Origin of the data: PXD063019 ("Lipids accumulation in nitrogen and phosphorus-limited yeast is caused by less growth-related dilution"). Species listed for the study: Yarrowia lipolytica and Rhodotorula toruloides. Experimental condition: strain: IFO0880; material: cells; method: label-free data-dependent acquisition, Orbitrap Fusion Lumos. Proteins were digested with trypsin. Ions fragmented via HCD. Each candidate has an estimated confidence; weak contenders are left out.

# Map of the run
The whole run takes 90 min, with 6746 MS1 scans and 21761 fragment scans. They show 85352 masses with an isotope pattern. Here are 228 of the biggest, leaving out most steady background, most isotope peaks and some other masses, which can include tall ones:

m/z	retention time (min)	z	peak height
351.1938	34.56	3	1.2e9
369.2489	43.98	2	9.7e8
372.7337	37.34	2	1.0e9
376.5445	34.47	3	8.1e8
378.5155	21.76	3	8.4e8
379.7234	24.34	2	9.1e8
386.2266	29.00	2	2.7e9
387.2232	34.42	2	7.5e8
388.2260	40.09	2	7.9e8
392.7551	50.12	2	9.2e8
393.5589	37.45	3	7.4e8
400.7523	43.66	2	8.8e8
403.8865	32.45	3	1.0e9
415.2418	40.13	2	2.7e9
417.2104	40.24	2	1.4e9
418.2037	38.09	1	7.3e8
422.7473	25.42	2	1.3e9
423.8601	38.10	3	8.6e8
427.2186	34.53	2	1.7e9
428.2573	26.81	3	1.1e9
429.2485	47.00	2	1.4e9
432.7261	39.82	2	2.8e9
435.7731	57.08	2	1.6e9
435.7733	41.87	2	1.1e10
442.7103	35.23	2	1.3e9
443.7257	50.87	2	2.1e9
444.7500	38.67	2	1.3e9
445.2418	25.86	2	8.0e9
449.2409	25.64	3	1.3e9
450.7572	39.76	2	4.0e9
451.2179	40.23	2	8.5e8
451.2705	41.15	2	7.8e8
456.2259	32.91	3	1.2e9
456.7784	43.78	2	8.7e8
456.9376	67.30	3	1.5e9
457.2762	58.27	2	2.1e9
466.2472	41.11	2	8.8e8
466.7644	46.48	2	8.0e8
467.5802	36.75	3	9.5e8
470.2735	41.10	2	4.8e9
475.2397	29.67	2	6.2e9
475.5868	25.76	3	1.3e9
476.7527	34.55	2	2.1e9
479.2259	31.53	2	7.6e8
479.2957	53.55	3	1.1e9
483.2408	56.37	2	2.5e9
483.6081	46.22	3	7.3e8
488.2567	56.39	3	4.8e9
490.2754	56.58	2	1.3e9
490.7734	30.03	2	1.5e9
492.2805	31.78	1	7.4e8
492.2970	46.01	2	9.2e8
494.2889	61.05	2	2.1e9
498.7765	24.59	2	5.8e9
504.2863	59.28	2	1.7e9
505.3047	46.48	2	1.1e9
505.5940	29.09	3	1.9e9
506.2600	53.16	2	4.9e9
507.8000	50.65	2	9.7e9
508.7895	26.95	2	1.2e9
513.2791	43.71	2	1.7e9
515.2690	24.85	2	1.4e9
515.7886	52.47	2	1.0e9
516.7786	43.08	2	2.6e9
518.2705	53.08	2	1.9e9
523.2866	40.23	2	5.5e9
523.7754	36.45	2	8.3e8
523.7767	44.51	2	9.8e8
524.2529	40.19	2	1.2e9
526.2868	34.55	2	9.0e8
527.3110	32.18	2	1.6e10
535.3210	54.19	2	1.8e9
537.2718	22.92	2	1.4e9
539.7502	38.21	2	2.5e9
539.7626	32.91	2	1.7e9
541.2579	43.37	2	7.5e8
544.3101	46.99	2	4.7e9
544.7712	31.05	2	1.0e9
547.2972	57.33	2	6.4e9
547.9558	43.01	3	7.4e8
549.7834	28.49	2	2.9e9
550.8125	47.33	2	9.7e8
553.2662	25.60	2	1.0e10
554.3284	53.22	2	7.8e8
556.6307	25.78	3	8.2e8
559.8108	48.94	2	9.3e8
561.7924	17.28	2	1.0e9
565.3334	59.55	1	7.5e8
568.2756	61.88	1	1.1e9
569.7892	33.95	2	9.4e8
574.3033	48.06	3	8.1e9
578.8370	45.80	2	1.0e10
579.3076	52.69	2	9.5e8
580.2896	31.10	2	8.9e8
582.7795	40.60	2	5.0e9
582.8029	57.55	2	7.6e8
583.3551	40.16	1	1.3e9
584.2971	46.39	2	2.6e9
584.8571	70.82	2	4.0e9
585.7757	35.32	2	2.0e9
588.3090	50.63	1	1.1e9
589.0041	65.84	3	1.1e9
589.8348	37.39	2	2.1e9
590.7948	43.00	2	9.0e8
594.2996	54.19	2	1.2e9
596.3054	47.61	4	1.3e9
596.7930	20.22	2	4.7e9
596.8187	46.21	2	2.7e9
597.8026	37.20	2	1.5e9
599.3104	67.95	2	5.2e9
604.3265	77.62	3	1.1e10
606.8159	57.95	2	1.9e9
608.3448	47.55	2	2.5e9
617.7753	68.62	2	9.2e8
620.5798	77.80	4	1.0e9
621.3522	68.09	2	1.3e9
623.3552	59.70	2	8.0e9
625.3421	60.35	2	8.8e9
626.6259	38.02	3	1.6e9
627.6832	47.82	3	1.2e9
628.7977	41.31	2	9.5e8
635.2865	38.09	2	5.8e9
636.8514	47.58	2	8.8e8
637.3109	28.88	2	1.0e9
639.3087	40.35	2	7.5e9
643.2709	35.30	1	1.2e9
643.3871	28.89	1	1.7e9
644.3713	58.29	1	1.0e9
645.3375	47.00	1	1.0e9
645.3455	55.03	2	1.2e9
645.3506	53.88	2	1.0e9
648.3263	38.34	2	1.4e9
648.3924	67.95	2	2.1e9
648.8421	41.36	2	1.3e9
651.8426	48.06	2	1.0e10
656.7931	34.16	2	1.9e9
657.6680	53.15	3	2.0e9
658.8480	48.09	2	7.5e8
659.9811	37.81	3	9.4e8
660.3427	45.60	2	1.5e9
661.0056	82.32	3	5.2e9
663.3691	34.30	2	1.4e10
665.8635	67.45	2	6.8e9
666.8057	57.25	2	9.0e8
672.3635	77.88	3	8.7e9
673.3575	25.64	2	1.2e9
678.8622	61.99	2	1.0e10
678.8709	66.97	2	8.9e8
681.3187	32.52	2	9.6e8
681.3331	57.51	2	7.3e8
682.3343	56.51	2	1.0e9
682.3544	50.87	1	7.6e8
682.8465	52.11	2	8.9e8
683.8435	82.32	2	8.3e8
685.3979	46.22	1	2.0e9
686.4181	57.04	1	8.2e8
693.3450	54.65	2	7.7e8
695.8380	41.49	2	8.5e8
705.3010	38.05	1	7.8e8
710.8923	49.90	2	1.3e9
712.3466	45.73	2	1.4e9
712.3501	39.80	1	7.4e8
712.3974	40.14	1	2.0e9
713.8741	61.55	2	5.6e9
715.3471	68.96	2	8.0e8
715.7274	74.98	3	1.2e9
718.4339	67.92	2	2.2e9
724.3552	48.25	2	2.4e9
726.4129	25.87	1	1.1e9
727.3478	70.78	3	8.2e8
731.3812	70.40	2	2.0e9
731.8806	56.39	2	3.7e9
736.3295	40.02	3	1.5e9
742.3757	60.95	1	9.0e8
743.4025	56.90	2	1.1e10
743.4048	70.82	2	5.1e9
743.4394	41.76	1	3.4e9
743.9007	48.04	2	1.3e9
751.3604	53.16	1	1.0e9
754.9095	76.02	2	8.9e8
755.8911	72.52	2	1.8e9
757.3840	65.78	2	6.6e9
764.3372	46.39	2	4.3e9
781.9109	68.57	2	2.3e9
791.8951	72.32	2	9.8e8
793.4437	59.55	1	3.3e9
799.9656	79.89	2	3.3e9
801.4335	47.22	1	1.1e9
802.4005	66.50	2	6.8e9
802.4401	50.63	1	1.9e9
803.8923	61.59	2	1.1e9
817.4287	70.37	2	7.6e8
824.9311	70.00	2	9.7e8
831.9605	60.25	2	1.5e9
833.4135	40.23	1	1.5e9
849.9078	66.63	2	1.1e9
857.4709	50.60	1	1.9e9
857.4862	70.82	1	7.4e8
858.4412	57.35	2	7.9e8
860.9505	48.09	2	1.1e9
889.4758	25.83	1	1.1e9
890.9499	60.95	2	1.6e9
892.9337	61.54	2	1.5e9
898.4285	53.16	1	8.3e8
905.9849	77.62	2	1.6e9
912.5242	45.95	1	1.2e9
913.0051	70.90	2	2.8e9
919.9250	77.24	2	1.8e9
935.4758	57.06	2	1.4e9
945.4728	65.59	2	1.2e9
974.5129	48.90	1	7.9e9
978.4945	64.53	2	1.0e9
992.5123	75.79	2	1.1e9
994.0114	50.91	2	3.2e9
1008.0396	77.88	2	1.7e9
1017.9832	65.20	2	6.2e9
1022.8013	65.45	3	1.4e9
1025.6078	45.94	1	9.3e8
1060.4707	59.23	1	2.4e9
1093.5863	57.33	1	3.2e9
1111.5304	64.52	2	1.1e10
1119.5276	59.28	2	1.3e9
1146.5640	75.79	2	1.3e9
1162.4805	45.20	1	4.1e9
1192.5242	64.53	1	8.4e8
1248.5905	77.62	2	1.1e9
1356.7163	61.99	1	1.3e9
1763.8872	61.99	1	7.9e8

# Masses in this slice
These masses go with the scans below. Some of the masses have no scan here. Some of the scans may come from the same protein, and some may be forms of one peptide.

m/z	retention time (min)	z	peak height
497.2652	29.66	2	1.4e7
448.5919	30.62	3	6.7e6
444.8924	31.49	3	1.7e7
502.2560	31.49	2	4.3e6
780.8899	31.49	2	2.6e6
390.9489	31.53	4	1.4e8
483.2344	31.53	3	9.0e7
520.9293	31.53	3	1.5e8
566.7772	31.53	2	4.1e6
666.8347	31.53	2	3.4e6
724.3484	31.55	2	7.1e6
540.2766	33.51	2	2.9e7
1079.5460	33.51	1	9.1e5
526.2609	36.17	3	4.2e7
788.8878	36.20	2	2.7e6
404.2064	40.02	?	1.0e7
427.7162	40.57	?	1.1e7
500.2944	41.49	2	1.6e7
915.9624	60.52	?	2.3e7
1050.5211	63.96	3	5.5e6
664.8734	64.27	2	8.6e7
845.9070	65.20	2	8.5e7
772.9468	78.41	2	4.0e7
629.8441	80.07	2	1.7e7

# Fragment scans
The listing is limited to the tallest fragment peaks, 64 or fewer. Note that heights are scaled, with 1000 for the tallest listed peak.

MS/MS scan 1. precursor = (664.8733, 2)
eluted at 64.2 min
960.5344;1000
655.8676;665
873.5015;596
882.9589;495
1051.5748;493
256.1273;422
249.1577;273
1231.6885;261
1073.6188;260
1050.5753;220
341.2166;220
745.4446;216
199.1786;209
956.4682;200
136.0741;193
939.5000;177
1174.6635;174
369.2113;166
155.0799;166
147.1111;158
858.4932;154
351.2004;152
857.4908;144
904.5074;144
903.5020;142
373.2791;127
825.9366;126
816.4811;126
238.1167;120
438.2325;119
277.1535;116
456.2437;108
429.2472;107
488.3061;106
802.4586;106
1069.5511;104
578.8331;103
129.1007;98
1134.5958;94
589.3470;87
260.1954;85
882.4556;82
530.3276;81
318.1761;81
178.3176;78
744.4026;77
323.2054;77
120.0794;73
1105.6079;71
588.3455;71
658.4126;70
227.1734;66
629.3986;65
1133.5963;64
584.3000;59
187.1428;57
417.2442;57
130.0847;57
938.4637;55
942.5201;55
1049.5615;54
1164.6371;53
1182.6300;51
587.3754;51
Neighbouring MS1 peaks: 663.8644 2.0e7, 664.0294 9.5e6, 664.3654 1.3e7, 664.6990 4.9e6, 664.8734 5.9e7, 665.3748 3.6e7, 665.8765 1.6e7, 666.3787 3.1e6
Identified fragments: 129.1007 y1-18; 130.0847 y1-17; 147.1111 y1; 155.0799 b2; 199.1786 internal-LL-28; 227.1734 internal-LL; 238.1167 b3-18; 256.1273 b3; 260.1954 y2; 341.2166 a4; 351.2004 b4-18; 369.2113 b4; 373.2791 y3; 438.2325 b5-18; 456.2437 b5; 488.3061 y4; 578.8331 y12-18(2+); 584.3000 b7; 587.3754 y5; 655.8676 prec-18(2+); 658.4126 y6; 745.4446 y7; 816.4811 y8; 873.5015 y9; 938.4637 b11-18; 942.5201 y10-18; 956.4682 b11; 960.5344 y10; 1069.5511 b12; 1073.6188 y11; 1164.6371 b13-18; 1174.6635 y12; 1182.6300 b13; 1231.6885 y13
Potential peptides:
* PGTLSGASAVDLLK	high, 99%
Source protein: BY PROTMAP: gi|472585702|gb|EMS23253.1| mitogen-activated protein kinase kinase 1 [Rhodosporidium toruloides NP11] gi|647400611|emb|CDR46244.1| RHTO0S12e01992g1_1 [Rhodosporidium toruloides] (FGENESH: predicted gene_14.184, A0A0K3CP79)

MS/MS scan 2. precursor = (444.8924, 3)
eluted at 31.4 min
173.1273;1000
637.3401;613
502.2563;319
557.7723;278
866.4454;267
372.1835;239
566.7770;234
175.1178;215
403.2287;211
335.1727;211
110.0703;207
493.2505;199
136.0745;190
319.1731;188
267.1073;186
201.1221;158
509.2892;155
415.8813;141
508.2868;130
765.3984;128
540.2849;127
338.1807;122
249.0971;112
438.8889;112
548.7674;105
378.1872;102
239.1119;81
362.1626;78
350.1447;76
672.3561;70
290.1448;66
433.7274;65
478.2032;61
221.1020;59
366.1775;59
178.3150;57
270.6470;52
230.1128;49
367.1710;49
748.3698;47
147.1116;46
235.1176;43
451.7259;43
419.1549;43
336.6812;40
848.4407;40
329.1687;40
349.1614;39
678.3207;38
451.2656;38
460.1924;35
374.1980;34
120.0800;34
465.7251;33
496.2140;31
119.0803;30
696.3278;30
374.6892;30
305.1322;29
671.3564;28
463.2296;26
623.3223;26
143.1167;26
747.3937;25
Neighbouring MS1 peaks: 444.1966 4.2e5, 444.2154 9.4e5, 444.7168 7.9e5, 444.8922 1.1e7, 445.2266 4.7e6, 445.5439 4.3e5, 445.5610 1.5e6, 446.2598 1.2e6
Identified fragments: 110.0703 imm(H); 173.1273 a2; 175.1178 y1; 201.1221 b2; 221.1020 internal-HT-18; 230.1128 internal-TQ; 235.1176 internal-PH; 239.1119 internal-HT; 249.0971 internal-EH-18; 267.1073 internal-EH; 270.6470 y4(2+); 290.1448 y2; 319.1731 y5(2+); 335.1727 y8(3+); 349.1614 internal-HTQ-18; 366.1775 internal-HLD; 367.1710 internal-HTQ; 374.1980 y6-18(2+); 374.6892 y6-17(2+); 378.1872 y9(3+); 403.2287 y3; 415.8813 y10(3+); 433.7274 y7(2+); 438.8889 prec-18(3+); 463.2296 internal-PHLD; 465.7251 b8(2+); 493.2505 y8-18(2+); 496.2140 internal-EHTQ; 502.2563 y8(2+); 540.2849 y4; 557.7723 y9-18(2+); 566.7770 y9(2+); 623.3223 y10(2+); 637.3401 y5; 678.3207 b6-18; 696.3278 b6; 747.3937 y6-18; 748.3698 y6-17; 765.3984 y6; 848.4407 y7-18; 866.4454 y7
Potential peptides:
* SLEHTQPHLDR	high, 99%
Source protein: BY PROTMAP: gi|342320572|gb|EGU12512.1| putative Ran GTPase activator [Rhodotorula glutinis ATCC 204091] (FGENESH: predicted gene_7.25, A0A0K3CDJ9)

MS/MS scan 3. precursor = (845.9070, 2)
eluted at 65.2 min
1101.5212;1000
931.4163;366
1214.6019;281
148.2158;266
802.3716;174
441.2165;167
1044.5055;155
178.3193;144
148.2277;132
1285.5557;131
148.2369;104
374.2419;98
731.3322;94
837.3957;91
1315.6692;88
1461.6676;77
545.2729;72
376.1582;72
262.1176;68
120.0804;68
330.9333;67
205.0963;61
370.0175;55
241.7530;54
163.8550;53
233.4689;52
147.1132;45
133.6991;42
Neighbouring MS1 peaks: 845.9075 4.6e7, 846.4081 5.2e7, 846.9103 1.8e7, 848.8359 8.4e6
Identified fragments: 120.0804 imm(F); 147.1132 y1; 205.0963 b2; 262.1176 b3; 374.2419 y4; 376.1582 b4; 731.3322 y6; 802.3716 y7; 837.3957 prec-17(2+); 931.4163 y8; 1044.5055 y9; 1101.5212 y10; 1214.6019 y11; 1315.6692 y12
Potential peptides:
* FGGNTLGIEAC(+125.05)EGVAK	high, 99%
Source protein: BY PROTMAP: gi|342320572|gb|EGU12512.1| putative Ran GTPase activator [Rhodotorula glutinis ATCC 204091] (FGENESH: predicted gene_7.25, A0A0K3CDJ9)

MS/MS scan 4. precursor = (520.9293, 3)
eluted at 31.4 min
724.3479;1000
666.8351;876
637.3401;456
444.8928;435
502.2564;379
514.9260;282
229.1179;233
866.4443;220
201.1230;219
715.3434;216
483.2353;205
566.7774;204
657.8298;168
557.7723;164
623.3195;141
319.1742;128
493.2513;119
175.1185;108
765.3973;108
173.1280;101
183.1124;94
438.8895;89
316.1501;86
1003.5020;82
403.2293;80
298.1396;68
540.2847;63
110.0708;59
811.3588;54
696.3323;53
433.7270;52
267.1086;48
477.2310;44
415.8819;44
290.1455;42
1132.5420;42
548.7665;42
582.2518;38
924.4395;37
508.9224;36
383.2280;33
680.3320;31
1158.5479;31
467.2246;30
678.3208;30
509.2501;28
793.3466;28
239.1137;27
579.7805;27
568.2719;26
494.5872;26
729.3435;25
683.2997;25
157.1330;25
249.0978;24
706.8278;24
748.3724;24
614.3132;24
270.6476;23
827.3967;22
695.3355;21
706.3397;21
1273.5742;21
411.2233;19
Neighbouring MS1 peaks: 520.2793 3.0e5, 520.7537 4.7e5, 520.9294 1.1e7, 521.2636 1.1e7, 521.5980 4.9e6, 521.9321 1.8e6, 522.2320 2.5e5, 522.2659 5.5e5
Against scan 2, this peptide measures about 228.11 Da heavier. The two peak together, so the shorter may have broken off the longer in the ion source. Recurring here: scan 2's y5(2+), y6, y7, y7(2+), y8(2+), y9(2+), y10(2+) and y10(3+). Moved by the same mass, divided by the ion's charge: scan 2's b6 to 924.4395 (b8 here), b8(2+) to 579.7805 (b10(2+) here).
Identified fragments: 110.0708 imm(H); 175.1185 y1; 201.1230 a2; 229.1179 b2; 239.1137 internal-HT; 249.0978 internal-EH-18; 267.1086 internal-EH; 270.6476 y4(2+); 290.1455 y2; 298.1396 b3-18; 316.1501 b3; 319.1742 y5(2+); 403.2293 y3; 411.2233 b4-18; 415.8819 y10(3+); 433.7270 y7(2+); 444.8928 y11(3+); 467.2246 internal-SLEH; 483.2353 y12(3+); 493.2513 y8-18(2+); 502.2564 y8(2+); 514.9260 prec-18(3+); 540.2847 y4; 557.7723 y9-18(2+); 566.7774 y9(2+); 579.7805 b10(2+); 614.3132 y10-18(2+); 623.3195 y10(2+); 637.3401 y5; 657.8298 y11-18(2+); 666.8351 y11(2+); 695.3355 b6; 715.3434 y12-18(2+); 724.3479 y12(2+); 748.3724 y6-17; 765.3973 y6; 866.4443 y7; 924.4395 b8; 1003.5020 y8; 1132.5420 y9; 1158.5479 b10
Potential peptides:
* LDSLEHTQPHLDR	high, 99%
Source protein: BY PROTMAP: gi|342320572|gb|EGU12512.1| putative Ran GTPase activator [Rhodotorula glutinis ATCC 204091] (FGENESH: predicted gene_7.25, A0A0K3CDJ9)

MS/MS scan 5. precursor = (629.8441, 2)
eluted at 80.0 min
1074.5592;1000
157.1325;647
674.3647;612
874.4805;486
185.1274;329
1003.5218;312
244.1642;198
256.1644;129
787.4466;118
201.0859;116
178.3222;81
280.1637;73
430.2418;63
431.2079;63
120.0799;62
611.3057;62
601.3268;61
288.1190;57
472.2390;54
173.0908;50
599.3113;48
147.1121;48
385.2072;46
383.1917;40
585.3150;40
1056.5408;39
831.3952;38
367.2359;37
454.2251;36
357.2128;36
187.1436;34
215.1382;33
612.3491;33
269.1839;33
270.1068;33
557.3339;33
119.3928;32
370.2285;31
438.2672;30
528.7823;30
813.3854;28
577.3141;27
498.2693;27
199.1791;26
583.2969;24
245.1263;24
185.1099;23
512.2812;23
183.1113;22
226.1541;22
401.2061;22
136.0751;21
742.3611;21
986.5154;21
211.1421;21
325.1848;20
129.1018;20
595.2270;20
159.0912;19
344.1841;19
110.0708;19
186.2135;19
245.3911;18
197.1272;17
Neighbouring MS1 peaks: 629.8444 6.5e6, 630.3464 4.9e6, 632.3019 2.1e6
Identified fragments: 120.0799 imm(F); 129.1018 y1-18; 147.1121 y1; 157.1325 a2; 159.0912 imm(W); 173.0908 internal-AE-28; 185.1274 b2; 201.0859 internal-AE; 211.1421 internal-LP; 226.1541 y2-18; 244.1642 y2; 245.1263 internal-PF; 256.1644 b3; 270.1068 internal-AES-18; 288.1190 internal-AES; 357.2128 a4; 385.2072 b4; 430.2418 y3; 431.2079 internal-PFW; 454.2251 b5-18; 472.2390 b5; 528.7823 y9-18(2+); 577.3141 y4; 674.3647 y5; 787.4466 y6; 874.4805 y7; 1003.5218 y8; 1056.5408 y9-18; 1074.5592 y9
Potential peptides:
* AIAESLPFWPK	high, 99%
Source protein: BY PROTMAP: gi|342320572|gb|EGU12512.1| putative Ran GTPase activator [Rhodotorula glutinis ATCC 204091] (FGENESH: predicted gene_7.25, A0A0K3CDJ9)

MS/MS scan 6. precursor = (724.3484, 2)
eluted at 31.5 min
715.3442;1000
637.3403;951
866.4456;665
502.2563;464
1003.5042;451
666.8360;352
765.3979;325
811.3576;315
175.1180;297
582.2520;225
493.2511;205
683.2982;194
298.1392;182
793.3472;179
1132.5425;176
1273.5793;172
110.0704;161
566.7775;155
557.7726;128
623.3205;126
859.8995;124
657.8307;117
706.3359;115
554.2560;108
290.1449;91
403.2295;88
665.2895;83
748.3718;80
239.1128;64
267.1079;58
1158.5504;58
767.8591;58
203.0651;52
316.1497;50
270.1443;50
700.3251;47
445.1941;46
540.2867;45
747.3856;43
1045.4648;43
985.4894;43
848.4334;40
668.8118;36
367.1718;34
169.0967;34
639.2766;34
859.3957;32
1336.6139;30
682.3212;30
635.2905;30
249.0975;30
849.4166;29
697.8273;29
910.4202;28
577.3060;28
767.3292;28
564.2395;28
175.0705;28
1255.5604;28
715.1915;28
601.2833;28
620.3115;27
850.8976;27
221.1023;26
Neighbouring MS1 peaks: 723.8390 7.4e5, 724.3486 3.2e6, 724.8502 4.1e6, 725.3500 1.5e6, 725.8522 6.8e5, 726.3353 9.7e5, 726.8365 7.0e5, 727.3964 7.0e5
Compared with scan 4, the neutral mass is about 113.08 Da lighter. The two peak together, so the shorter may have broken off the longer in the ion source. The peaks in common include that scan's y6, y7, y8, y8(2+), y9, y9(2+), y10(2+) and y11(2+). Shifted by that mass: that scan's b3 to 203.0651 (b2 here), b6 to 582.2520 (b5 here), b8 to 811.3576 (b7 here), b10 to 1045.4648 (b9 here).
Identified fragments: 110.0704 imm(H); 175.0705 a2; 175.1180 y1; 203.0651 b2; 221.1023 internal-HT-18; 239.1128 internal-HT; 249.0975 internal-EH-18; 267.1079 internal-EH; 290.1449 y2; 298.1392 b3-18; 316.1497 b3; 367.1718 internal-HTQ; 403.2295 y3; 445.1941 b4; 493.2511 y8-18(2+); 502.2563 y8(2+); 540.2867 y4; 554.2560 a5; 557.7726 y9-18(2+); 564.2395 b5-18; 566.7775 y9(2+); 582.2520 b5; 620.3115 y5-17; 623.3205 y10(2+); 637.3403 y5; 657.8307 y11-18(2+); 665.2895 b6-18; 666.8360 y11(2+); 683.2982 b6; 715.3442 prec-18(2+); 747.3856 y6-18; 748.3718 y6-17; 765.3979 y6; 793.3472 b7-18; 811.3576 b7; 848.4334 y7-18; 849.4166 y7-17; 866.4456 y7; 985.4894 y8-18; 1003.5042 y8; 1045.4648 b9; 1132.5425 y9; 1158.5504 b10; 1255.5604 b11-18; 1273.5793 b11
Potential peptides:
* DSLEHTQPHLDR	high, 99%
Source protein: BY PROTMAP: gi|342320572|gb|EGU12512.1| putative Ran GTPase activator [Rhodotorula glutinis ATCC 204091] (FGENESH: predicted gene_7.25, A0A0K3CDJ9)

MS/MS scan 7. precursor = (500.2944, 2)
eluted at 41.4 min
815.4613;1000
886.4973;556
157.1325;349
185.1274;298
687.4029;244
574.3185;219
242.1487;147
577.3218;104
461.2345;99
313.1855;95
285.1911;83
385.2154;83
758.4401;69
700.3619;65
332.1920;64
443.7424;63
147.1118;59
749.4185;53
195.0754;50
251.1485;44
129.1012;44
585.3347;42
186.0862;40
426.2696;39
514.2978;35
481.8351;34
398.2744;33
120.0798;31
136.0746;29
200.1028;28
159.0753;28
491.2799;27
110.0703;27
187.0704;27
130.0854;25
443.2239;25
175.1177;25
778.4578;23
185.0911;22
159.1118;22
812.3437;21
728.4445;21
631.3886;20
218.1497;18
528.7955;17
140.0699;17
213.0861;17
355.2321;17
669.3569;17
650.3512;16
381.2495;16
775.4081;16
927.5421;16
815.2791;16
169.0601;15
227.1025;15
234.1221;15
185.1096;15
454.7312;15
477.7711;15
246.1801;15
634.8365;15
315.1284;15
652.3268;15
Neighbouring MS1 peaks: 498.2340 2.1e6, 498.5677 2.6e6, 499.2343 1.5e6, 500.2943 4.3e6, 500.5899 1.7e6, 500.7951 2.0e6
Identified fragments: 129.1012 y1-18; 130.0854 y1-17; 147.1118 y1; 157.1325 a2; 185.1274 b2; 186.0862 internal-NA; 200.1028 internal-AGA; 218.1497 y2; 242.1487 b3; 285.1911 a4; 313.1855 b4; 315.1284 internal-ENA; 332.1920 y3; 355.2321 internal-GALL; 398.2744 a5; 426.2696 b5; 443.2239 y4-18; 461.2345 y4; 574.3185 y5; 687.4029 y6; 758.4401 y7; 815.4613 y8; 886.4973 y9
Potential peptides:
* IAGALLENAK	high, 99%
Source protein: BY PROTMAP: gi|342320572|gb|EGU12512.1| putative Ran GTPase activator [Rhodotorula glutinis ATCC 204091] (FGENESH: predicted gene_7.25, A0A0K3CDJ9)

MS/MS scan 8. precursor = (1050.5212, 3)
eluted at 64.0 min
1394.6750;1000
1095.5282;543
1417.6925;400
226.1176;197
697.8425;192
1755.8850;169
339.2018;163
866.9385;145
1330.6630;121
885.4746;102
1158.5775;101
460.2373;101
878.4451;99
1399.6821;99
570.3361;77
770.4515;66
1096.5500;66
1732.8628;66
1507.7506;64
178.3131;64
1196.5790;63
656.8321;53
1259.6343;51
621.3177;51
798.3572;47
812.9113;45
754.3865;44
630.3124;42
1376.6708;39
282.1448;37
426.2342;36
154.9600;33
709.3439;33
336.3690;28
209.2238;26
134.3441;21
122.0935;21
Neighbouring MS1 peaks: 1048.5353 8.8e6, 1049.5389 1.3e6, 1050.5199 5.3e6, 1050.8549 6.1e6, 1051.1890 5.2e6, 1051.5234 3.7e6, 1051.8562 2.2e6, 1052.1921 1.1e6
Identified fragments: 226.1176 internal-PQ; 339.2018 internal-PQL; 426.2342 internal-SPQL; 570.3361 b5; 621.3177 b12-18(2+); 630.3124 b12(2+); 656.8321 b13-18(2+); 697.8425 y14(2+); 709.3439 b14(2+); 754.3865 y15(2+); 770.4515 b7; 798.3572 y8; 812.9113 b16-18(2+); 866.9385 y17(2+); 878.4451 b17(2+); 885.4746 b8; 1095.5282 y11; 1158.5775 b11; 1196.5790 y12; 1259.6343 b12; 1330.6630 b13; 1376.6708 y14-18; 1394.6750 y14; 1399.6821 b14-18; 1417.6925 b14; 1507.7506 y15; 1732.8628 y17; 1755.8850 b17
Potential peptides:
* RNSVISLDSADTASPQLPTTPSLSSSSTSSR	fairly high, 90%
Source protein: BY PROTMAP: gi|472585702|gb|EMS23253.1| mitogen-activated protein kinase kinase 1 [Rhodosporidium toruloides NP11] gi|647400611|emb|CDR46244.1| RHTO0S12e01992g1_1 [Rhodosporidium toruloides] (FGENESH: predicted gene_14.184, A0A0K3CP79)

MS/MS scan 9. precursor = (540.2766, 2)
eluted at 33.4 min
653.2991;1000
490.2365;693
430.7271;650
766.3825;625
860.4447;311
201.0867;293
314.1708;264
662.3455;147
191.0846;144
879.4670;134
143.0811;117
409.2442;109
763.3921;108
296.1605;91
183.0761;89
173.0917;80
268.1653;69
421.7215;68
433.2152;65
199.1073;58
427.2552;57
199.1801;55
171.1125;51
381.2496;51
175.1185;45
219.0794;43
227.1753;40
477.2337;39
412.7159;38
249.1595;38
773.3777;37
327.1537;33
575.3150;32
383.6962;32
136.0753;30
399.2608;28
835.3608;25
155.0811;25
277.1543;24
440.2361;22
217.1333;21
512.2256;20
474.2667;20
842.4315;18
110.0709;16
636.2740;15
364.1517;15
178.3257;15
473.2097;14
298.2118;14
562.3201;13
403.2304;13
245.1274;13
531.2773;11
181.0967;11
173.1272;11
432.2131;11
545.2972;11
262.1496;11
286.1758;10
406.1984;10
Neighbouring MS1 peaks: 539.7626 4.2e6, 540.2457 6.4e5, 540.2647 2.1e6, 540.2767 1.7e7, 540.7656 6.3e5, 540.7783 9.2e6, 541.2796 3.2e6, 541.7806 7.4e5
Identified fragments: 136.0753 imm(Y); 173.0917 a2; 175.1185 y1; 183.0761 b2-18; 199.1801 internal-IL-28; 201.0867 b2; 227.1753 internal-IL; 245.1274 y2-17; 249.1595 internal-LY-28; 262.1496 y2; 277.1543 internal-LY; 286.1758 a3; 296.1605 b3-18; 298.2118 internal-AIL; 314.1708 b3; 327.1537 y6(2+); 383.6962 y7(2+); 399.2608 a4; 409.2442 b4-18; 427.2552 b4; 433.2152 y4; 440.2361 y8(2+); 473.2097 y5-17; 490.2365 y5; 531.2773 prec-18(2+); 636.2740 y6-17; 653.2991 y6; 766.3825 y7; 879.4670 y8
Potential peptides:
* EAILYGGNSR	high, 99%
Source protein: BY PROTMAP: gi|472580647|gb|EMS18431.1| aryl-alcohol dehydrogenase [Rhodosporidium toruloides NP11] gi|647397134|emb|CDR39928.1| RHTO0S04e12156g1_1 [Rhodosporidium toruloides] (FGENESH: predicted gene_8.479, A0A0K3CIH7)
Probable second peptide in the scan: SMPTSTALDR [z=2] - 219.0794 b2; 403.2304 y3; 474.2667 y4; 575.3150 y5; 662.3455 y6; 763.3921 y7; 860.4447 y8

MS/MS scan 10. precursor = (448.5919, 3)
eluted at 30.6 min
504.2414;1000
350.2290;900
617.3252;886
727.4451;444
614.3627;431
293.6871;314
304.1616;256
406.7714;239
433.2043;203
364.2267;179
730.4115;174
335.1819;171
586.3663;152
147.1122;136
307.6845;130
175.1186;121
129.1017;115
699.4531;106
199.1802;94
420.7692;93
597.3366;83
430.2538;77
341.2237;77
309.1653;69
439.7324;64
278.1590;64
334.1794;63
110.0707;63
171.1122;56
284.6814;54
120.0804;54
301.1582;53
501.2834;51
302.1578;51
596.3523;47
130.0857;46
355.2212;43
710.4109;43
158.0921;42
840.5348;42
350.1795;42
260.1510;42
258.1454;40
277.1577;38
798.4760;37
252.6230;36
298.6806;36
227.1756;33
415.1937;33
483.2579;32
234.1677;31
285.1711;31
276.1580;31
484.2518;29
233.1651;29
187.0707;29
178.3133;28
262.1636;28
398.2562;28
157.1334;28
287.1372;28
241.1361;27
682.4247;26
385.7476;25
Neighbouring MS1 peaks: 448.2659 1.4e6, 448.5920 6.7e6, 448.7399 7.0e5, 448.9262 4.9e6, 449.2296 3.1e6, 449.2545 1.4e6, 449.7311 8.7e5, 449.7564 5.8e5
Identified fragments: 158.0921 y1-17; 175.1186 y1; 199.1802 internal-IL-28; 227.1756 internal-IL; 252.6230 y4(2+); 287.1372 y2-17; 298.6806 b5-18(2+); 304.1616 y2; 307.6845 b5(2+); 309.1653 y5(2+); 355.2212 b6-18(2+); 364.2267 b6(2+); 415.1937 y3-18; 420.7692 b7(2+); 433.2043 y3; 484.2518 b4-17; 501.2834 b4; 504.2414 y4; 586.3663 a5; 596.3523 b5-18; 597.3366 b5-17; 614.3627 b5; 617.3252 y5; 699.4531 a6; 727.4451 b6; 730.4115 y6; 840.5348 b7
Potential peptides:
* KRESILLAEER	high, 99%
Source protein: BY PROTMAP: gi|472585702|gb|EMS23253.1| mitogen-activated protein kinase kinase 1 [Rhodosporidium toruloides NP11] gi|647400611|emb|CDR46244.1| RHTO0S12e01992g1_1 [Rhodosporidium toruloides] (FGENESH: predicted gene_14.184, A0A0K3CP79)

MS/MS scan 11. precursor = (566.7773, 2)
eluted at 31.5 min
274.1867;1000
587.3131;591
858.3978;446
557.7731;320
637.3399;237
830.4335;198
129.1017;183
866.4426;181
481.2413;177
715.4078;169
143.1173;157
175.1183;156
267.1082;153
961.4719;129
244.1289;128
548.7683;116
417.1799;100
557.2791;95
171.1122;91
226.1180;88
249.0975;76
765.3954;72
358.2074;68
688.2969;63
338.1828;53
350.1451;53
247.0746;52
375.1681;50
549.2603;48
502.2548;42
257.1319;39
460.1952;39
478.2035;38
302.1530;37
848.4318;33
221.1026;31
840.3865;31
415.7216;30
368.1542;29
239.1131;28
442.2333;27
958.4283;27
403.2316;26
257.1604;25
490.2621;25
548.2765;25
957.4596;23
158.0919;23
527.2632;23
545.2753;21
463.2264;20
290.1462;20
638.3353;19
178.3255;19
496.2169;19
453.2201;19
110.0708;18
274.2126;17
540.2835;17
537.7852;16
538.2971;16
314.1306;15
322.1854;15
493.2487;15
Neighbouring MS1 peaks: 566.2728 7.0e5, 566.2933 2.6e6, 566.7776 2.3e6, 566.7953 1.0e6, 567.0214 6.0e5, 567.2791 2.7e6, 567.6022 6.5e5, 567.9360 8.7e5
Compared with scan 2, this peptide measures about 200.12 Da lighter. The two peak together, so the shorter may have broken off the longer in the ion source. Recurring here: scan 2's y1, y2, y3, y4, y5, y6, y7 and y8(2+). Moved by the same mass: that scan's b6 to 496.2169 (b4 here).
Identified fragments: 110.0708 imm(H); 158.0919 y1-17; 175.1183 y1; 239.1131 a2; 249.0975 b2-18; 267.1082 b2; 290.1462 y2; 350.1451 b3-18; 368.1542 b3; 403.2316 y3; 463.2264 internal-PHLD; 478.2035 b4-18; 493.2487 y8-18(2+); 496.2169 b4; 502.2548 y8(2+); 540.2835 y4; 557.7731 prec-18(2+); 637.3399 y5; 765.3954 y6; 848.4318 y7-18; 866.4426 y7; 958.4283 b8
Potential peptides:
* EHTQPHLDR	high, 99%
Source protein: BY PROTMAP: gi|342320572|gb|EGU12512.1| putative Ran GTPase activator [Rhodotorula glutinis ATCC 204091] (FGENESH: predicted gene_7.25, A0A0K3CDJ9)

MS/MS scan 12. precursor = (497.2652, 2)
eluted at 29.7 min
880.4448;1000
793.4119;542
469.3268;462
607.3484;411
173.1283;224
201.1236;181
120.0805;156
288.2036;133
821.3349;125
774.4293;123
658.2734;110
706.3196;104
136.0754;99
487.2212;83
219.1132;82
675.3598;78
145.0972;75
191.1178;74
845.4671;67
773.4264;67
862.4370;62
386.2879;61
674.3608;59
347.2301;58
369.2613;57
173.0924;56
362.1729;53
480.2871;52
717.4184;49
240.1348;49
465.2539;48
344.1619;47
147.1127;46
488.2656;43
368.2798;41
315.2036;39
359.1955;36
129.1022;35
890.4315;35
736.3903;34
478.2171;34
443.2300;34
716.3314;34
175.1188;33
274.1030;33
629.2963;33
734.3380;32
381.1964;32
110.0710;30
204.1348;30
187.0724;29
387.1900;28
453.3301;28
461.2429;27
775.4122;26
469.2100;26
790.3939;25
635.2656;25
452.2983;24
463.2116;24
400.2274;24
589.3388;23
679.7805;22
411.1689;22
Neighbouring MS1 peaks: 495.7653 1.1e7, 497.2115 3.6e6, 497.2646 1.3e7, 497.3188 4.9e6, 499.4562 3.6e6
Identified fragments: 129.1022 y1-18; 136.0754 imm(Y); 147.1127 y1; 173.1283 a2; 187.0724 internal-GE; 201.1236 b2; 240.1348 b3-18; 274.1030 internal-SGE; 344.1619 internal-PYT-18; 347.2301 y3; 359.1955 a4; 362.1729 internal-PYT; 387.1900 b4; 461.2429 internal-PYTV; 488.2656 prec-18(2+); 589.3388 y5-18; 607.3484 y5; 629.2963 b6-18; 736.3903 y6; 793.4119 y7; 862.4370 y8-18; 880.4448 y8
Potential peptides:
* ISGEPYTVK	high, 99%
Source protein: BY PROTMAP: gi|472585702|gb|EMS23253.1| mitogen-activated protein kinase kinase 1 [Rhodosporidium toruloides NP11] gi|647400611|emb|CDR46244.1| RHTO0S12e01992g1_1 [Rhodosporidium toruloides] (FGENESH: predicted gene_14.184, A0A0K3CP79)

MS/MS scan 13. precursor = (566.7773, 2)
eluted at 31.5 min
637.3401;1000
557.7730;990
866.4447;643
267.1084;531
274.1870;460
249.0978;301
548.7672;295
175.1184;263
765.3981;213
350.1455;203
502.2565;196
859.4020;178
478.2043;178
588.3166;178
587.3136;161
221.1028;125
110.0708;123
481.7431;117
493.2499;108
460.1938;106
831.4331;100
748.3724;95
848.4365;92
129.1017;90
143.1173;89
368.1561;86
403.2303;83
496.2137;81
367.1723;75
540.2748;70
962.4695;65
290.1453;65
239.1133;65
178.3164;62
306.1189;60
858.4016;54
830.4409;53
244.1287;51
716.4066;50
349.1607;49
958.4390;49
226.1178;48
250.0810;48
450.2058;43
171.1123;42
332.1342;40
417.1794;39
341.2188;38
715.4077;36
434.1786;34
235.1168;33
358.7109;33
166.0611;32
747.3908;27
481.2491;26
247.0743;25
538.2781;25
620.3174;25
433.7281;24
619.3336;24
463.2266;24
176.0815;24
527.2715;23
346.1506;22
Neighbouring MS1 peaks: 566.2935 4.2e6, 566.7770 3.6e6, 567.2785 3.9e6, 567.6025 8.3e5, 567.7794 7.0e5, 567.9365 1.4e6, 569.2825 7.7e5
Same precursor as scan 11 and at about the same time. The peaks in common include scan 11's b8, y1, y2, y3, y5, y6, y7 and y8(2+).
Identified fragments: 110.0708 imm(H); 175.1184 y1; 226.1178 internal-QP; 235.1168 internal-PH; 239.1133 a2; 249.0978 b2-18; 267.1084 b2; 290.1453 y2; 349.1607 internal-HTQ-18; 350.1455 b3-18; 367.1723 internal-HTQ; 368.1561 b3; 403.2303 y3; 433.7281 y7(2+); 463.2266 internal-PHLD; 478.2043 b4-18; 493.2499 y8-18(2+); 496.2137 b4; 502.2565 y8(2+); 557.7730 prec-18(2+); 619.3336 y5-18; 620.3174 y5-17; 637.3401 y5; 747.3908 y6-18; 748.3724 y6-17; 765.3981 y6; 848.4365 y7-18; 866.4447 y7; 958.4390 b8
Potential peptides:
* EHTQPHLDR	high, 99%
Source protein: BY PROTMAP: gi|342320572|gb|EGU12512.1| putative Ran GTPase activator [Rhodotorula glutinis ATCC 204091] (FGENESH: predicted gene_7.25, A0A0K3CDJ9)

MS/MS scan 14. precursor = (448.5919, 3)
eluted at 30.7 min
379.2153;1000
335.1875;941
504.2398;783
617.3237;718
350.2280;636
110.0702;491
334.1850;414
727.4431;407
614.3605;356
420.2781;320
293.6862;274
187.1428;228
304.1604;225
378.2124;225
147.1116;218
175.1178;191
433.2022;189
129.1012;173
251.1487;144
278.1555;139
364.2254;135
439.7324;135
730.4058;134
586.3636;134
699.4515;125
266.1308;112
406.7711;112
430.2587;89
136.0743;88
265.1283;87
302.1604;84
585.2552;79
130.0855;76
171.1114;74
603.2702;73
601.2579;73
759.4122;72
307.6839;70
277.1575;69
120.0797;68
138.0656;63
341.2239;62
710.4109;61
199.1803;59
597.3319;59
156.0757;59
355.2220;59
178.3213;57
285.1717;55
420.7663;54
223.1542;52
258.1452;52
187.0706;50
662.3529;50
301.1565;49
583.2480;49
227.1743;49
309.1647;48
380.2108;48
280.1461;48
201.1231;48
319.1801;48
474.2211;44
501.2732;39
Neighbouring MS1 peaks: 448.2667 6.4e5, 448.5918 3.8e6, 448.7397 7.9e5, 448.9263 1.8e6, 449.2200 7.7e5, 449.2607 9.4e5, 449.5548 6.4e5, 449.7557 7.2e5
The same precursor as scan 10 and at about the same time. Recurring here: scan 10's b7(2+), y1, y2, y3, y4, y5, y5(2+) and y6.
Identified fragments: 175.1178 y1; 304.1604 y2; 307.6839 b5(2+); 309.1647 y5(2+); 355.2220 b6-18(2+); 364.2254 b6(2+); 420.7663 b7(2+); 433.2022 y3; 501.2732 b4; 504.2398 y4; 586.3636 a5; 597.3319 b5-17; 614.3605 b5; 617.3237 y5; 699.4515 a6; 710.4109 b6-17; 727.4431 b6; 730.4058 y6
Potential peptides:
* KRESILLAEER	high, 99%
Source protein: BY PROTMAP: gi|472585702|gb|EMS23253.1| mitogen-activated protein kinase kinase 1 [Rhodosporidium toruloides NP11] gi|647400611|emb|CDR46244.1| RHTO0S12e01992g1_1 [Rhodosporidium toruloides] (FGENESH: predicted gene_14.184, A0A0K3CP79)

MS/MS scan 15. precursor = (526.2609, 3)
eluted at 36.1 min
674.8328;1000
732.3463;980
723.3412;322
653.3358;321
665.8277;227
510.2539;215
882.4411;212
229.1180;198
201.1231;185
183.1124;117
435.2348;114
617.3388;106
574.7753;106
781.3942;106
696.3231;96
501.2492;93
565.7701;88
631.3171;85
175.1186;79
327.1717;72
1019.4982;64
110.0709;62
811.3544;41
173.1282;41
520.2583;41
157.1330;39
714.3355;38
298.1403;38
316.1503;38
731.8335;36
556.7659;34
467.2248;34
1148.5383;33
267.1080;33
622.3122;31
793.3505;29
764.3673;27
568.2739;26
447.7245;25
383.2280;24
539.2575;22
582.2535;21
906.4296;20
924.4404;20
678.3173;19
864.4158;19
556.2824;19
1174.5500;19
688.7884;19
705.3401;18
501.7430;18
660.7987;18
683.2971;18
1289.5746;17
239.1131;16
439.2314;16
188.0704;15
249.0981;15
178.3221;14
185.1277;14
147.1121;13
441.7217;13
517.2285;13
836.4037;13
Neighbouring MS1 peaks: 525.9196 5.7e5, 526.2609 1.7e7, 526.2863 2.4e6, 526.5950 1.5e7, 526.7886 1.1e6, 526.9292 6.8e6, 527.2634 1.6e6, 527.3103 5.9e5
Against scan 4, the neutral mass is about 15.99 Da heavier. The peaks in common include that scan's b2, b3, b8 and y1. Shifted by that mass, divided by the ion's charge: scan 4's b10 to 1174.5500, y4 to 556.2824, y5 to 653.3358, y5(2+) to 327.1717, y6 to 781.3942.
Identified fragments: 110.0709 imm(H); 175.1186 y1; 201.1231 a2; 229.1180 b2; 239.1131 internal-HT; 249.0981 internal-EH-18; 267.1080 internal-EH; 298.1403 b3-18; 316.1503 b3; 327.1717 y5(2+); 441.7217 y7(2+); 467.2248 internal-SLEH; 501.2492 y8-18(2+); 501.7430 y8-17(2+); 510.2539 y8(2+); 520.2583 prec-18(3+); 539.2575 y4-17; 556.2824 y4; 565.7701 y9-18(2+); 574.7753 y9(2+); 622.3122 y10-18(2+); 631.3171 y10(2+); 653.3358 y5; 665.8277 y11-18(2+); 674.8328 y11(2+); 723.3412 y12-18(2+); 732.3463 y12(2+); 764.3673 y6-17; 781.3942 y6; 882.4411 y7; 906.4296 b8-18; 924.4404 b8; 1019.4982 y8; 1148.5383 y9; 1174.5500 b10
Potential peptides:
* LDSLEHTQPH(+15.99)LDR	fairly high, 85%
Source protein: BY PROTMAP: gi|342320572|gb|EGU12512.1| putative Ran GTPase activator [Rhodotorula glutinis ATCC 204091] (FGENESH: predicted gene_7.25, A0A0K3CDJ9)

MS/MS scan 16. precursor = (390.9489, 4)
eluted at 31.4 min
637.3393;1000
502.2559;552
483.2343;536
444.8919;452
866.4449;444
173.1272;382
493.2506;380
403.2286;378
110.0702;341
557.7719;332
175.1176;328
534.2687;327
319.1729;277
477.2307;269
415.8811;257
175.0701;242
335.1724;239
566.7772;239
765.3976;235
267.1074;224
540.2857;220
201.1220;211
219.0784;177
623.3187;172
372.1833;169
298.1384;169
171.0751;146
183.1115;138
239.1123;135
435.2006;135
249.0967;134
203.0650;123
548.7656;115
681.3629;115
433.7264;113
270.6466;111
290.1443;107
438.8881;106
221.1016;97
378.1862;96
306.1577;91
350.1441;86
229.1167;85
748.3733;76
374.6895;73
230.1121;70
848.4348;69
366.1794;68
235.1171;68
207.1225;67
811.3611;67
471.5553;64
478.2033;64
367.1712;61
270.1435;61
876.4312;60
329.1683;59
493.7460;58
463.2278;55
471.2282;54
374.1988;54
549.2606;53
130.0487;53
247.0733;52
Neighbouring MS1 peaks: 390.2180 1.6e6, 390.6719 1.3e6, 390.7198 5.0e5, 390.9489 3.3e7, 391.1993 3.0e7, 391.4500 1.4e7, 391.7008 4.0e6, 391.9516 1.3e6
Same neutral mass as scan 4, at another charge and at about the same time. Recurring here: that scan's y7, y7(2+), y8(2+), y9(2+), y10(2+), y10(3+), y11(3+) and y12(3+).
Identified fragments: 110.0702 imm(H); 175.0701 internal-DS-28; 175.1176 y1; 201.1220 a2; 203.0650 internal-DS; 207.1225 internal-PH-28; 221.1016 internal-HT-18; 229.1167 b2; 230.1121 internal-TQ; 235.1171 internal-PH; 239.1123 internal-HT; 249.0967 internal-EH-18; 267.1074 internal-EH; 270.6466 y4(2+); 290.1443 y2; 298.1384 b3-18; 319.1729 y5(2+); 335.1724 y8(3+); 367.1712 internal-HTQ; 374.1988 y6-18(2+); 374.6895 y6-17(2+); 378.1862 y9(3+); 403.2286 y3; 415.8811 y10(3+); 433.7264 y7(2+); 444.8919 y11(3+); 463.2278 internal-PHLD; 483.2343 y12(3+); 493.2506 y8-18(2+); 493.7460 y8-17(2+); 502.2559 y8(2+); 540.2857 y4; 557.7719 y9-18(2+); 566.7772 y9(2+); 623.3187 y10(2+); 637.3393 y5; 748.3733 y6-17; 765.3976 y6; 848.4348 y7-18; 866.4449 y7
Potential peptides:
* LDSLEHTQPHLDR	high, 99%
Source protein: BY PROTMAP: gi|342320572|gb|EGU12512.1| putative Ran GTPase activator [Rhodotorula glutinis ATCC 204091] (FGENESH: predicted gene_7.25, A0A0K3CDJ9)

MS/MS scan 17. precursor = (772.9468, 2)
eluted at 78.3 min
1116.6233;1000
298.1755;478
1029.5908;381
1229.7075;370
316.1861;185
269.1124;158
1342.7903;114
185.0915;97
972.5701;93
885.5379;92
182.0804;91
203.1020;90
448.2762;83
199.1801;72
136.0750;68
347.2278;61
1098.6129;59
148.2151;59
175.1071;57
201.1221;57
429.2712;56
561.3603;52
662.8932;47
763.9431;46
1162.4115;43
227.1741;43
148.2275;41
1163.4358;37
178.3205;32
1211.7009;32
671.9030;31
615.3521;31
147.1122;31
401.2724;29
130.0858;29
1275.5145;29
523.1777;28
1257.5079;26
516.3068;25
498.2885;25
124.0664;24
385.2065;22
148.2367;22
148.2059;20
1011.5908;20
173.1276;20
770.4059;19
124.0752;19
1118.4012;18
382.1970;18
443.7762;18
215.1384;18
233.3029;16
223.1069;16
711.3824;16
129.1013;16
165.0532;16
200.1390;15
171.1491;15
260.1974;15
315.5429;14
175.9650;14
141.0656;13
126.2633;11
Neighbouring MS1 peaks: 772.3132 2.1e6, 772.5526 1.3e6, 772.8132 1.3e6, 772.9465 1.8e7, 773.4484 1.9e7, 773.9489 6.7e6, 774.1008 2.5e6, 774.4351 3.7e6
Identified fragments: 129.1013 y1-18; 130.0858 y1-17; 147.1122 y1; 173.1276 internal-LS-28; 175.1071 a2; 185.0915 b2-18; 199.1801 internal-LL-28; 201.1221 internal-LS; 203.1020 b2; 215.1384 internal-TL; 227.1741 internal-LL; 260.1974 y2; 298.1755 b3-18; 316.1861 b3; 347.2278 y3; 401.2724 a4; 429.2712 b4; 448.2762 y4; 498.2885 b5-18; 516.3068 b5; 561.3603 y5; 615.3521 y12(2+); 662.8932 y13-18(2+); 671.9030 y13(2+); 763.9431 prec-18(2+); 885.5379 y8; 972.5701 y9; 1029.5908 y10; 1098.6129 y11-18; 1116.6233 y11; 1211.7009 y12-18; 1229.7075 y12; 1342.7903 y13
Potential peptides:
* TTLLSGSNPLLTSLK	high, 99%
Source protein: BY PROTMAP: gi|342320572|gb|EGU12512.1| putative Ran GTPase activator [Rhodotorula glutinis ATCC 204091] (FGENESH: predicted gene_7.25, A0A0K3CDJ9)

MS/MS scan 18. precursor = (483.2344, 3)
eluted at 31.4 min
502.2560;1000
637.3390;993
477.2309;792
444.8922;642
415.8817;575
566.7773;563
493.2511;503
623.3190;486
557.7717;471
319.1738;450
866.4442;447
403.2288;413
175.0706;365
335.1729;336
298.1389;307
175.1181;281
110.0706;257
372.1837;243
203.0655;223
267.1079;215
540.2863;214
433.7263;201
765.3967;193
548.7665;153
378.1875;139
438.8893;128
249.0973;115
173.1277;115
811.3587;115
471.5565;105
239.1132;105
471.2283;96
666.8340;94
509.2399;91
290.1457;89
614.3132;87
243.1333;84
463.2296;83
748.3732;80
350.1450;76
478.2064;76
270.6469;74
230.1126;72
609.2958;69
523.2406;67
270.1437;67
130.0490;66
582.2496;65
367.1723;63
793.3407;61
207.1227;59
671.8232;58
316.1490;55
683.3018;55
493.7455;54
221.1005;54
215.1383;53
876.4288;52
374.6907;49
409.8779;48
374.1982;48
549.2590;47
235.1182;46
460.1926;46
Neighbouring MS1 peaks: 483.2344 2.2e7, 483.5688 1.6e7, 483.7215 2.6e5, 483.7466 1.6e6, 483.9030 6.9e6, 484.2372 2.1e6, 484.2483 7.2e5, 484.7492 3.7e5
Same neutral mass as scan 6, in a different charge state and at about the same time. The peaks in common include scan 6's y4, y5, y6, y7, y8(2+), y9(2+), y10(2+) and y11(2+).
Identified fragments: 110.0706 imm(H); 175.0706 a2; 175.1181 y1; 203.0655 b2; 207.1227 internal-PH-28; 215.1383 internal-LE-28; 221.1005 internal-HT-18; 230.1126 internal-TQ; 235.1182 internal-PH; 239.1132 internal-HT; 243.1333 internal-LE; 249.0973 internal-EH-18; 267.1079 internal-EH; 270.6469 y4(2+); 290.1457 y2; 298.1389 b3-18; 316.1490 b3; 319.1738 y5(2+); 367.1723 internal-HTQ; 374.1982 y6-18(2+); 374.6907 y6-17(2+); 378.1875 y9(3+); 403.2288 y3; 415.8817 y10(3+); 433.7263 y7(2+); 444.8922 y11(3+); 463.2296 internal-PHLD; 477.2309 prec-18(3+); 493.2511 y8-18(2+); 493.7455 y8-17(2+); 502.2560 y8(2+); 523.2406 b9(2+); 540.2863 y4; 557.7717 y9-18(2+); 566.7773 y9(2+); 582.2496 b5; 614.3132 y10-18(2+); 623.3190 y10(2+); 637.3390 y5; 666.8340 y11(2+); 683.3018 b6; 748.3732 y6-17; 765.3967 y6; 793.3407 b7-18; 811.3587 b7; 866.4442 y7
Potential peptides:
* DSLEHTQPHLDR	high, 99%
Source protein: BY PROTMAP: gi|342320572|gb|EGU12512.1| putative Ran GTPase activator [Rhodotorula glutinis ATCC 204091] (FGENESH: predicted gene_7.25, A0A0K3CDJ9)

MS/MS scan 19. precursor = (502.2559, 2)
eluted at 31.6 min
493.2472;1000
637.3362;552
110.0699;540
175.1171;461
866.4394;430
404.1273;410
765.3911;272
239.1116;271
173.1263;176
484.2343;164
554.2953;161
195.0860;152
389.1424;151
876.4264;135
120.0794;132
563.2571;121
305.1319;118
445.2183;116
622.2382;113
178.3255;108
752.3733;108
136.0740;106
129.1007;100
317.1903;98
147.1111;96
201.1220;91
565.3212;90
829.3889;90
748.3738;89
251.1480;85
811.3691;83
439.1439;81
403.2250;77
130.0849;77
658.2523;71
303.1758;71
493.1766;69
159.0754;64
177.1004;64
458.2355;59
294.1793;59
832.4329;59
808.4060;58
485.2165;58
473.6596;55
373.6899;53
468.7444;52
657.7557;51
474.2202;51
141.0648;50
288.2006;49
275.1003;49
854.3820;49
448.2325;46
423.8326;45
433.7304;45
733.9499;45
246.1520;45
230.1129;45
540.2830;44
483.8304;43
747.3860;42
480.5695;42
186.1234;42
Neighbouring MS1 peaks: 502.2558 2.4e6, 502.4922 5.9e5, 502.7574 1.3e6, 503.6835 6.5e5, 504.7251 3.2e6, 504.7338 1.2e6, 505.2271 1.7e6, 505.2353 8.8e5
Relative to scan 11, this peptide measures about 129.04 Da lighter. The two peak together, so the shorter may have broken off the longer in the ion source. The peaks in common include scan 11's y1, y3, y4, y5, y6 and y7. Shifted by that mass: scan 11's b3 to 239.1116 (b2 here), b8 to 829.3889 (b7 here).
Identified fragments: 110.0699 imm(H); 175.1171 y1; 230.1129 internal-TQ; 239.1116 b2; 251.1480 internal-HL; 403.2250 y3; 493.2472 prec-18(2+); 540.2830 y4; 637.3362 y5; 747.3860 y6-18; 748.3738 y6-17; 765.3911 y6; 811.3691 b7-18; 829.3889 b7; 866.4394 y7
Potential peptides:
* HTQPHLDR	high, 99%
Source protein: BY PROTMAP: gi|342320572|gb|EGU12512.1| putative Ran GTPase activator [Rhodotorula glutinis ATCC 204091] (FGENESH: predicted gene_7.25, A0A0K3CDJ9)

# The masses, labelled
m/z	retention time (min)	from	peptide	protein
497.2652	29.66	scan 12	ISGEPYTVK	BY PROTMAP: gi|472585702|gb|EMS23253.1| mitogen-activated protein kinase kinase 1 [Rhodosporidium toruloides NP11] gi|647400611|emb|CDR46244.1| RHTO0S12e01992g1_1 [Rhodosporidium toruloides] (A0A0K3CP79)
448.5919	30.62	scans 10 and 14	KRESILLAEER	BY PROTMAP: gi|472585702|gb|EMS23253.1| mitogen-activated protein kinase kinase 1 [Rhodosporidium toruloides NP11] gi|647400611|emb|CDR46244.1| RHTO0S12e01992g1_1 [Rhodosporidium toruloides] (A0A0K3CP79)
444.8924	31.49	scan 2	SLEHTQPHLDR	BY PROTMAP: gi|342320572|gb|EGU12512.1| putative Ran GTPase activator [Rhodotorula glutinis ATCC 204091] (A0A0K3CDJ9)
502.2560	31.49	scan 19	HTQPHLDR	BY PROTMAP: gi|342320572|gb|EGU12512.1| putative Ran GTPase activator [Rhodotorula glutinis ATCC 204091] (A0A0K3CDJ9)
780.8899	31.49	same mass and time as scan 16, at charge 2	LDSLEHTQPHLDR	BY PROTMAP: gi|342320572|gb|EGU12512.1| putative Ran GTPase activator [Rhodotorula glutinis ATCC 204091] (A0A0K3CDJ9)
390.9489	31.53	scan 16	LDSLEHTQPHLDR	BY PROTMAP: gi|342320572|gb|EGU12512.1| putative Ran GTPase activator [Rhodotorula glutinis ATCC 204091] (A0A0K3CDJ9)
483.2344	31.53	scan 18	DSLEHTQPHLDR	BY PROTMAP: gi|342320572|gb|EGU12512.1| putative Ran GTPase activator [Rhodotorula glutinis ATCC 204091] (A0A0K3CDJ9)
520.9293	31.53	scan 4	LDSLEHTQPHLDR	BY PROTMAP: gi|342320572|gb|EGU12512.1| putative Ran GTPase activator [Rhodotorula glutinis ATCC 204091] (A0A0K3CDJ9)
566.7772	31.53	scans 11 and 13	EHTQPHLDR	BY PROTMAP: gi|342320572|gb|EGU12512.1| putative Ran GTPase activator [Rhodotorula glutinis ATCC 204091] (A0A0K3CDJ9)
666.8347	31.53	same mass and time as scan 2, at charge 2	SLEHTQPHLDR	BY PROTMAP: gi|342320572|gb|EGU12512.1| putative Ran GTPase activator [Rhodotorula glutinis ATCC 204091] (A0A0K3CDJ9)
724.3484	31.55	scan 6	DSLEHTQPHLDR	BY PROTMAP: gi|342320572|gb|EGU12512.1| putative Ran GTPase activator [Rhodotorula glutinis ATCC 204091] (A0A0K3CDJ9)
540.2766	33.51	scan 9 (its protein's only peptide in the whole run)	EAILYGGNSR	BY PROTMAP: gi|472580647|gb|EMS18431.1| aryl-alcohol dehydrogenase [Rhodosporidium toruloides NP11] gi|647397134|emb|CDR39928.1| RHTO0S04e12156g1_1 [Rhodosporidium toruloides] (A0A0K3CIH7) (rests on one peptide)
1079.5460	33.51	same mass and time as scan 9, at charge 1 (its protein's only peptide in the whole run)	EAILYGGNSR	BY PROTMAP: gi|472580647|gb|EMS18431.1| aryl-alcohol dehydrogenase [Rhodosporidium toruloides NP11] gi|647397134|emb|CDR39928.1| RHTO0S04e12156g1_1 [Rhodosporidium toruloides] (A0A0K3CIH7) (rests on one peptide)
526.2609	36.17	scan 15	LDSLEHTQPH(+15.99)LDR	BY PROTMAP: gi|342320572|gb|EGU12512.1| putative Ran GTPase activator [Rhodotorula glutinis ATCC 204091] (A0A0K3CDJ9)
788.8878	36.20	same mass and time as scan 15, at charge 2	LDSLEHTQPH(+15.99)LDR	BY PROTMAP: gi|342320572|gb|EGU12512.1| putative Ran GTPase activator [Rhodotorula glutinis ATCC 204091] (A0A0K3CDJ9)
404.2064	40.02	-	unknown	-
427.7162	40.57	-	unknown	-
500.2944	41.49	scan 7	IAGALLENAK	BY PROTMAP: gi|342320572|gb|EGU12512.1| putative Ran GTPase activator [Rhodotorula glutinis ATCC 204091] (A0A0K3CDJ9)
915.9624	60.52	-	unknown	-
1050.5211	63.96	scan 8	RNSVISLDSADTASPQLPTTPSLSSSSTSSR	BY PROTMAP: gi|472585702|gb|EMS23253.1| mitogen-activated protein kinase kinase 1 [Rhodosporidium toruloides NP11] gi|647400611|emb|CDR46244.1| RHTO0S12e01992g1_1 [Rhodosporidium toruloides] (A0A0K3CP79)
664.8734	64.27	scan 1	PGTLSGASAVDLLK	BY PROTMAP: gi|472585702|gb|EMS23253.1| mitogen-activated protein kinase kinase 1 [Rhodosporidium toruloides NP11] gi|647400611|emb|CDR46244.1| RHTO0S12e01992g1_1 [Rhodosporidium toruloides] (A0A0K3CP79)
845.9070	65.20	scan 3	FGGNTLGIEAC(+125.05)EGVAK	BY PROTMAP: gi|342320572|gb|EGU12512.1| putative Ran GTPase activator [Rhodotorula glutinis ATCC 204091] (A0A0K3CDJ9)
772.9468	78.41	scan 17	TTLLSGSNPLLTSLK	BY PROTMAP: gi|342320572|gb|EGU12512.1| putative Ran GTPase activator [Rhodotorula glutinis ATCC 204091] (A0A0K3CDJ9)
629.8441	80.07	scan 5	AIAESLPFWPK	BY PROTMAP: gi|342320572|gb|EGU12512.1| putative Ran GTPase activator [Rhodotorula glutinis ATCC 204091] (A0A0K3CDJ9)

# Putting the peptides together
- Scans 1, 8, 10, 12 and 14: 4 peptides of BY PROTMAP: gi|472585702|gb|EMS23253.1| mitogen-activated protein kinase kinase 1 [Rhodosporidium toruloides NP11] gi|647400611|emb|CDR46244.1| RHTO0S12e01992g1_1 [Rhodosporidium toruloides] (FGENESH: predicted gene_14.184, A0A0K3CP79). These scans cover residues 41-54, 77-107, 302-310 and 381-391 of its 511 residues.
- Scans 2, 3, 4, 5, 6, 7, 11, 13, 15, 16, 17, 18 and 19: 9 peptides of BY PROTMAP: gi|342320572|gb|EGU12512.1| putative Ran GTPase activator [Rhodotorula glutinis ATCC 204091] (FGENESH: predicted gene_7.25, A0A0K3CDJ9). These scans cover residues 12-24, 37-52, 140-149, 243-253 and 274-288 of its 404 residues.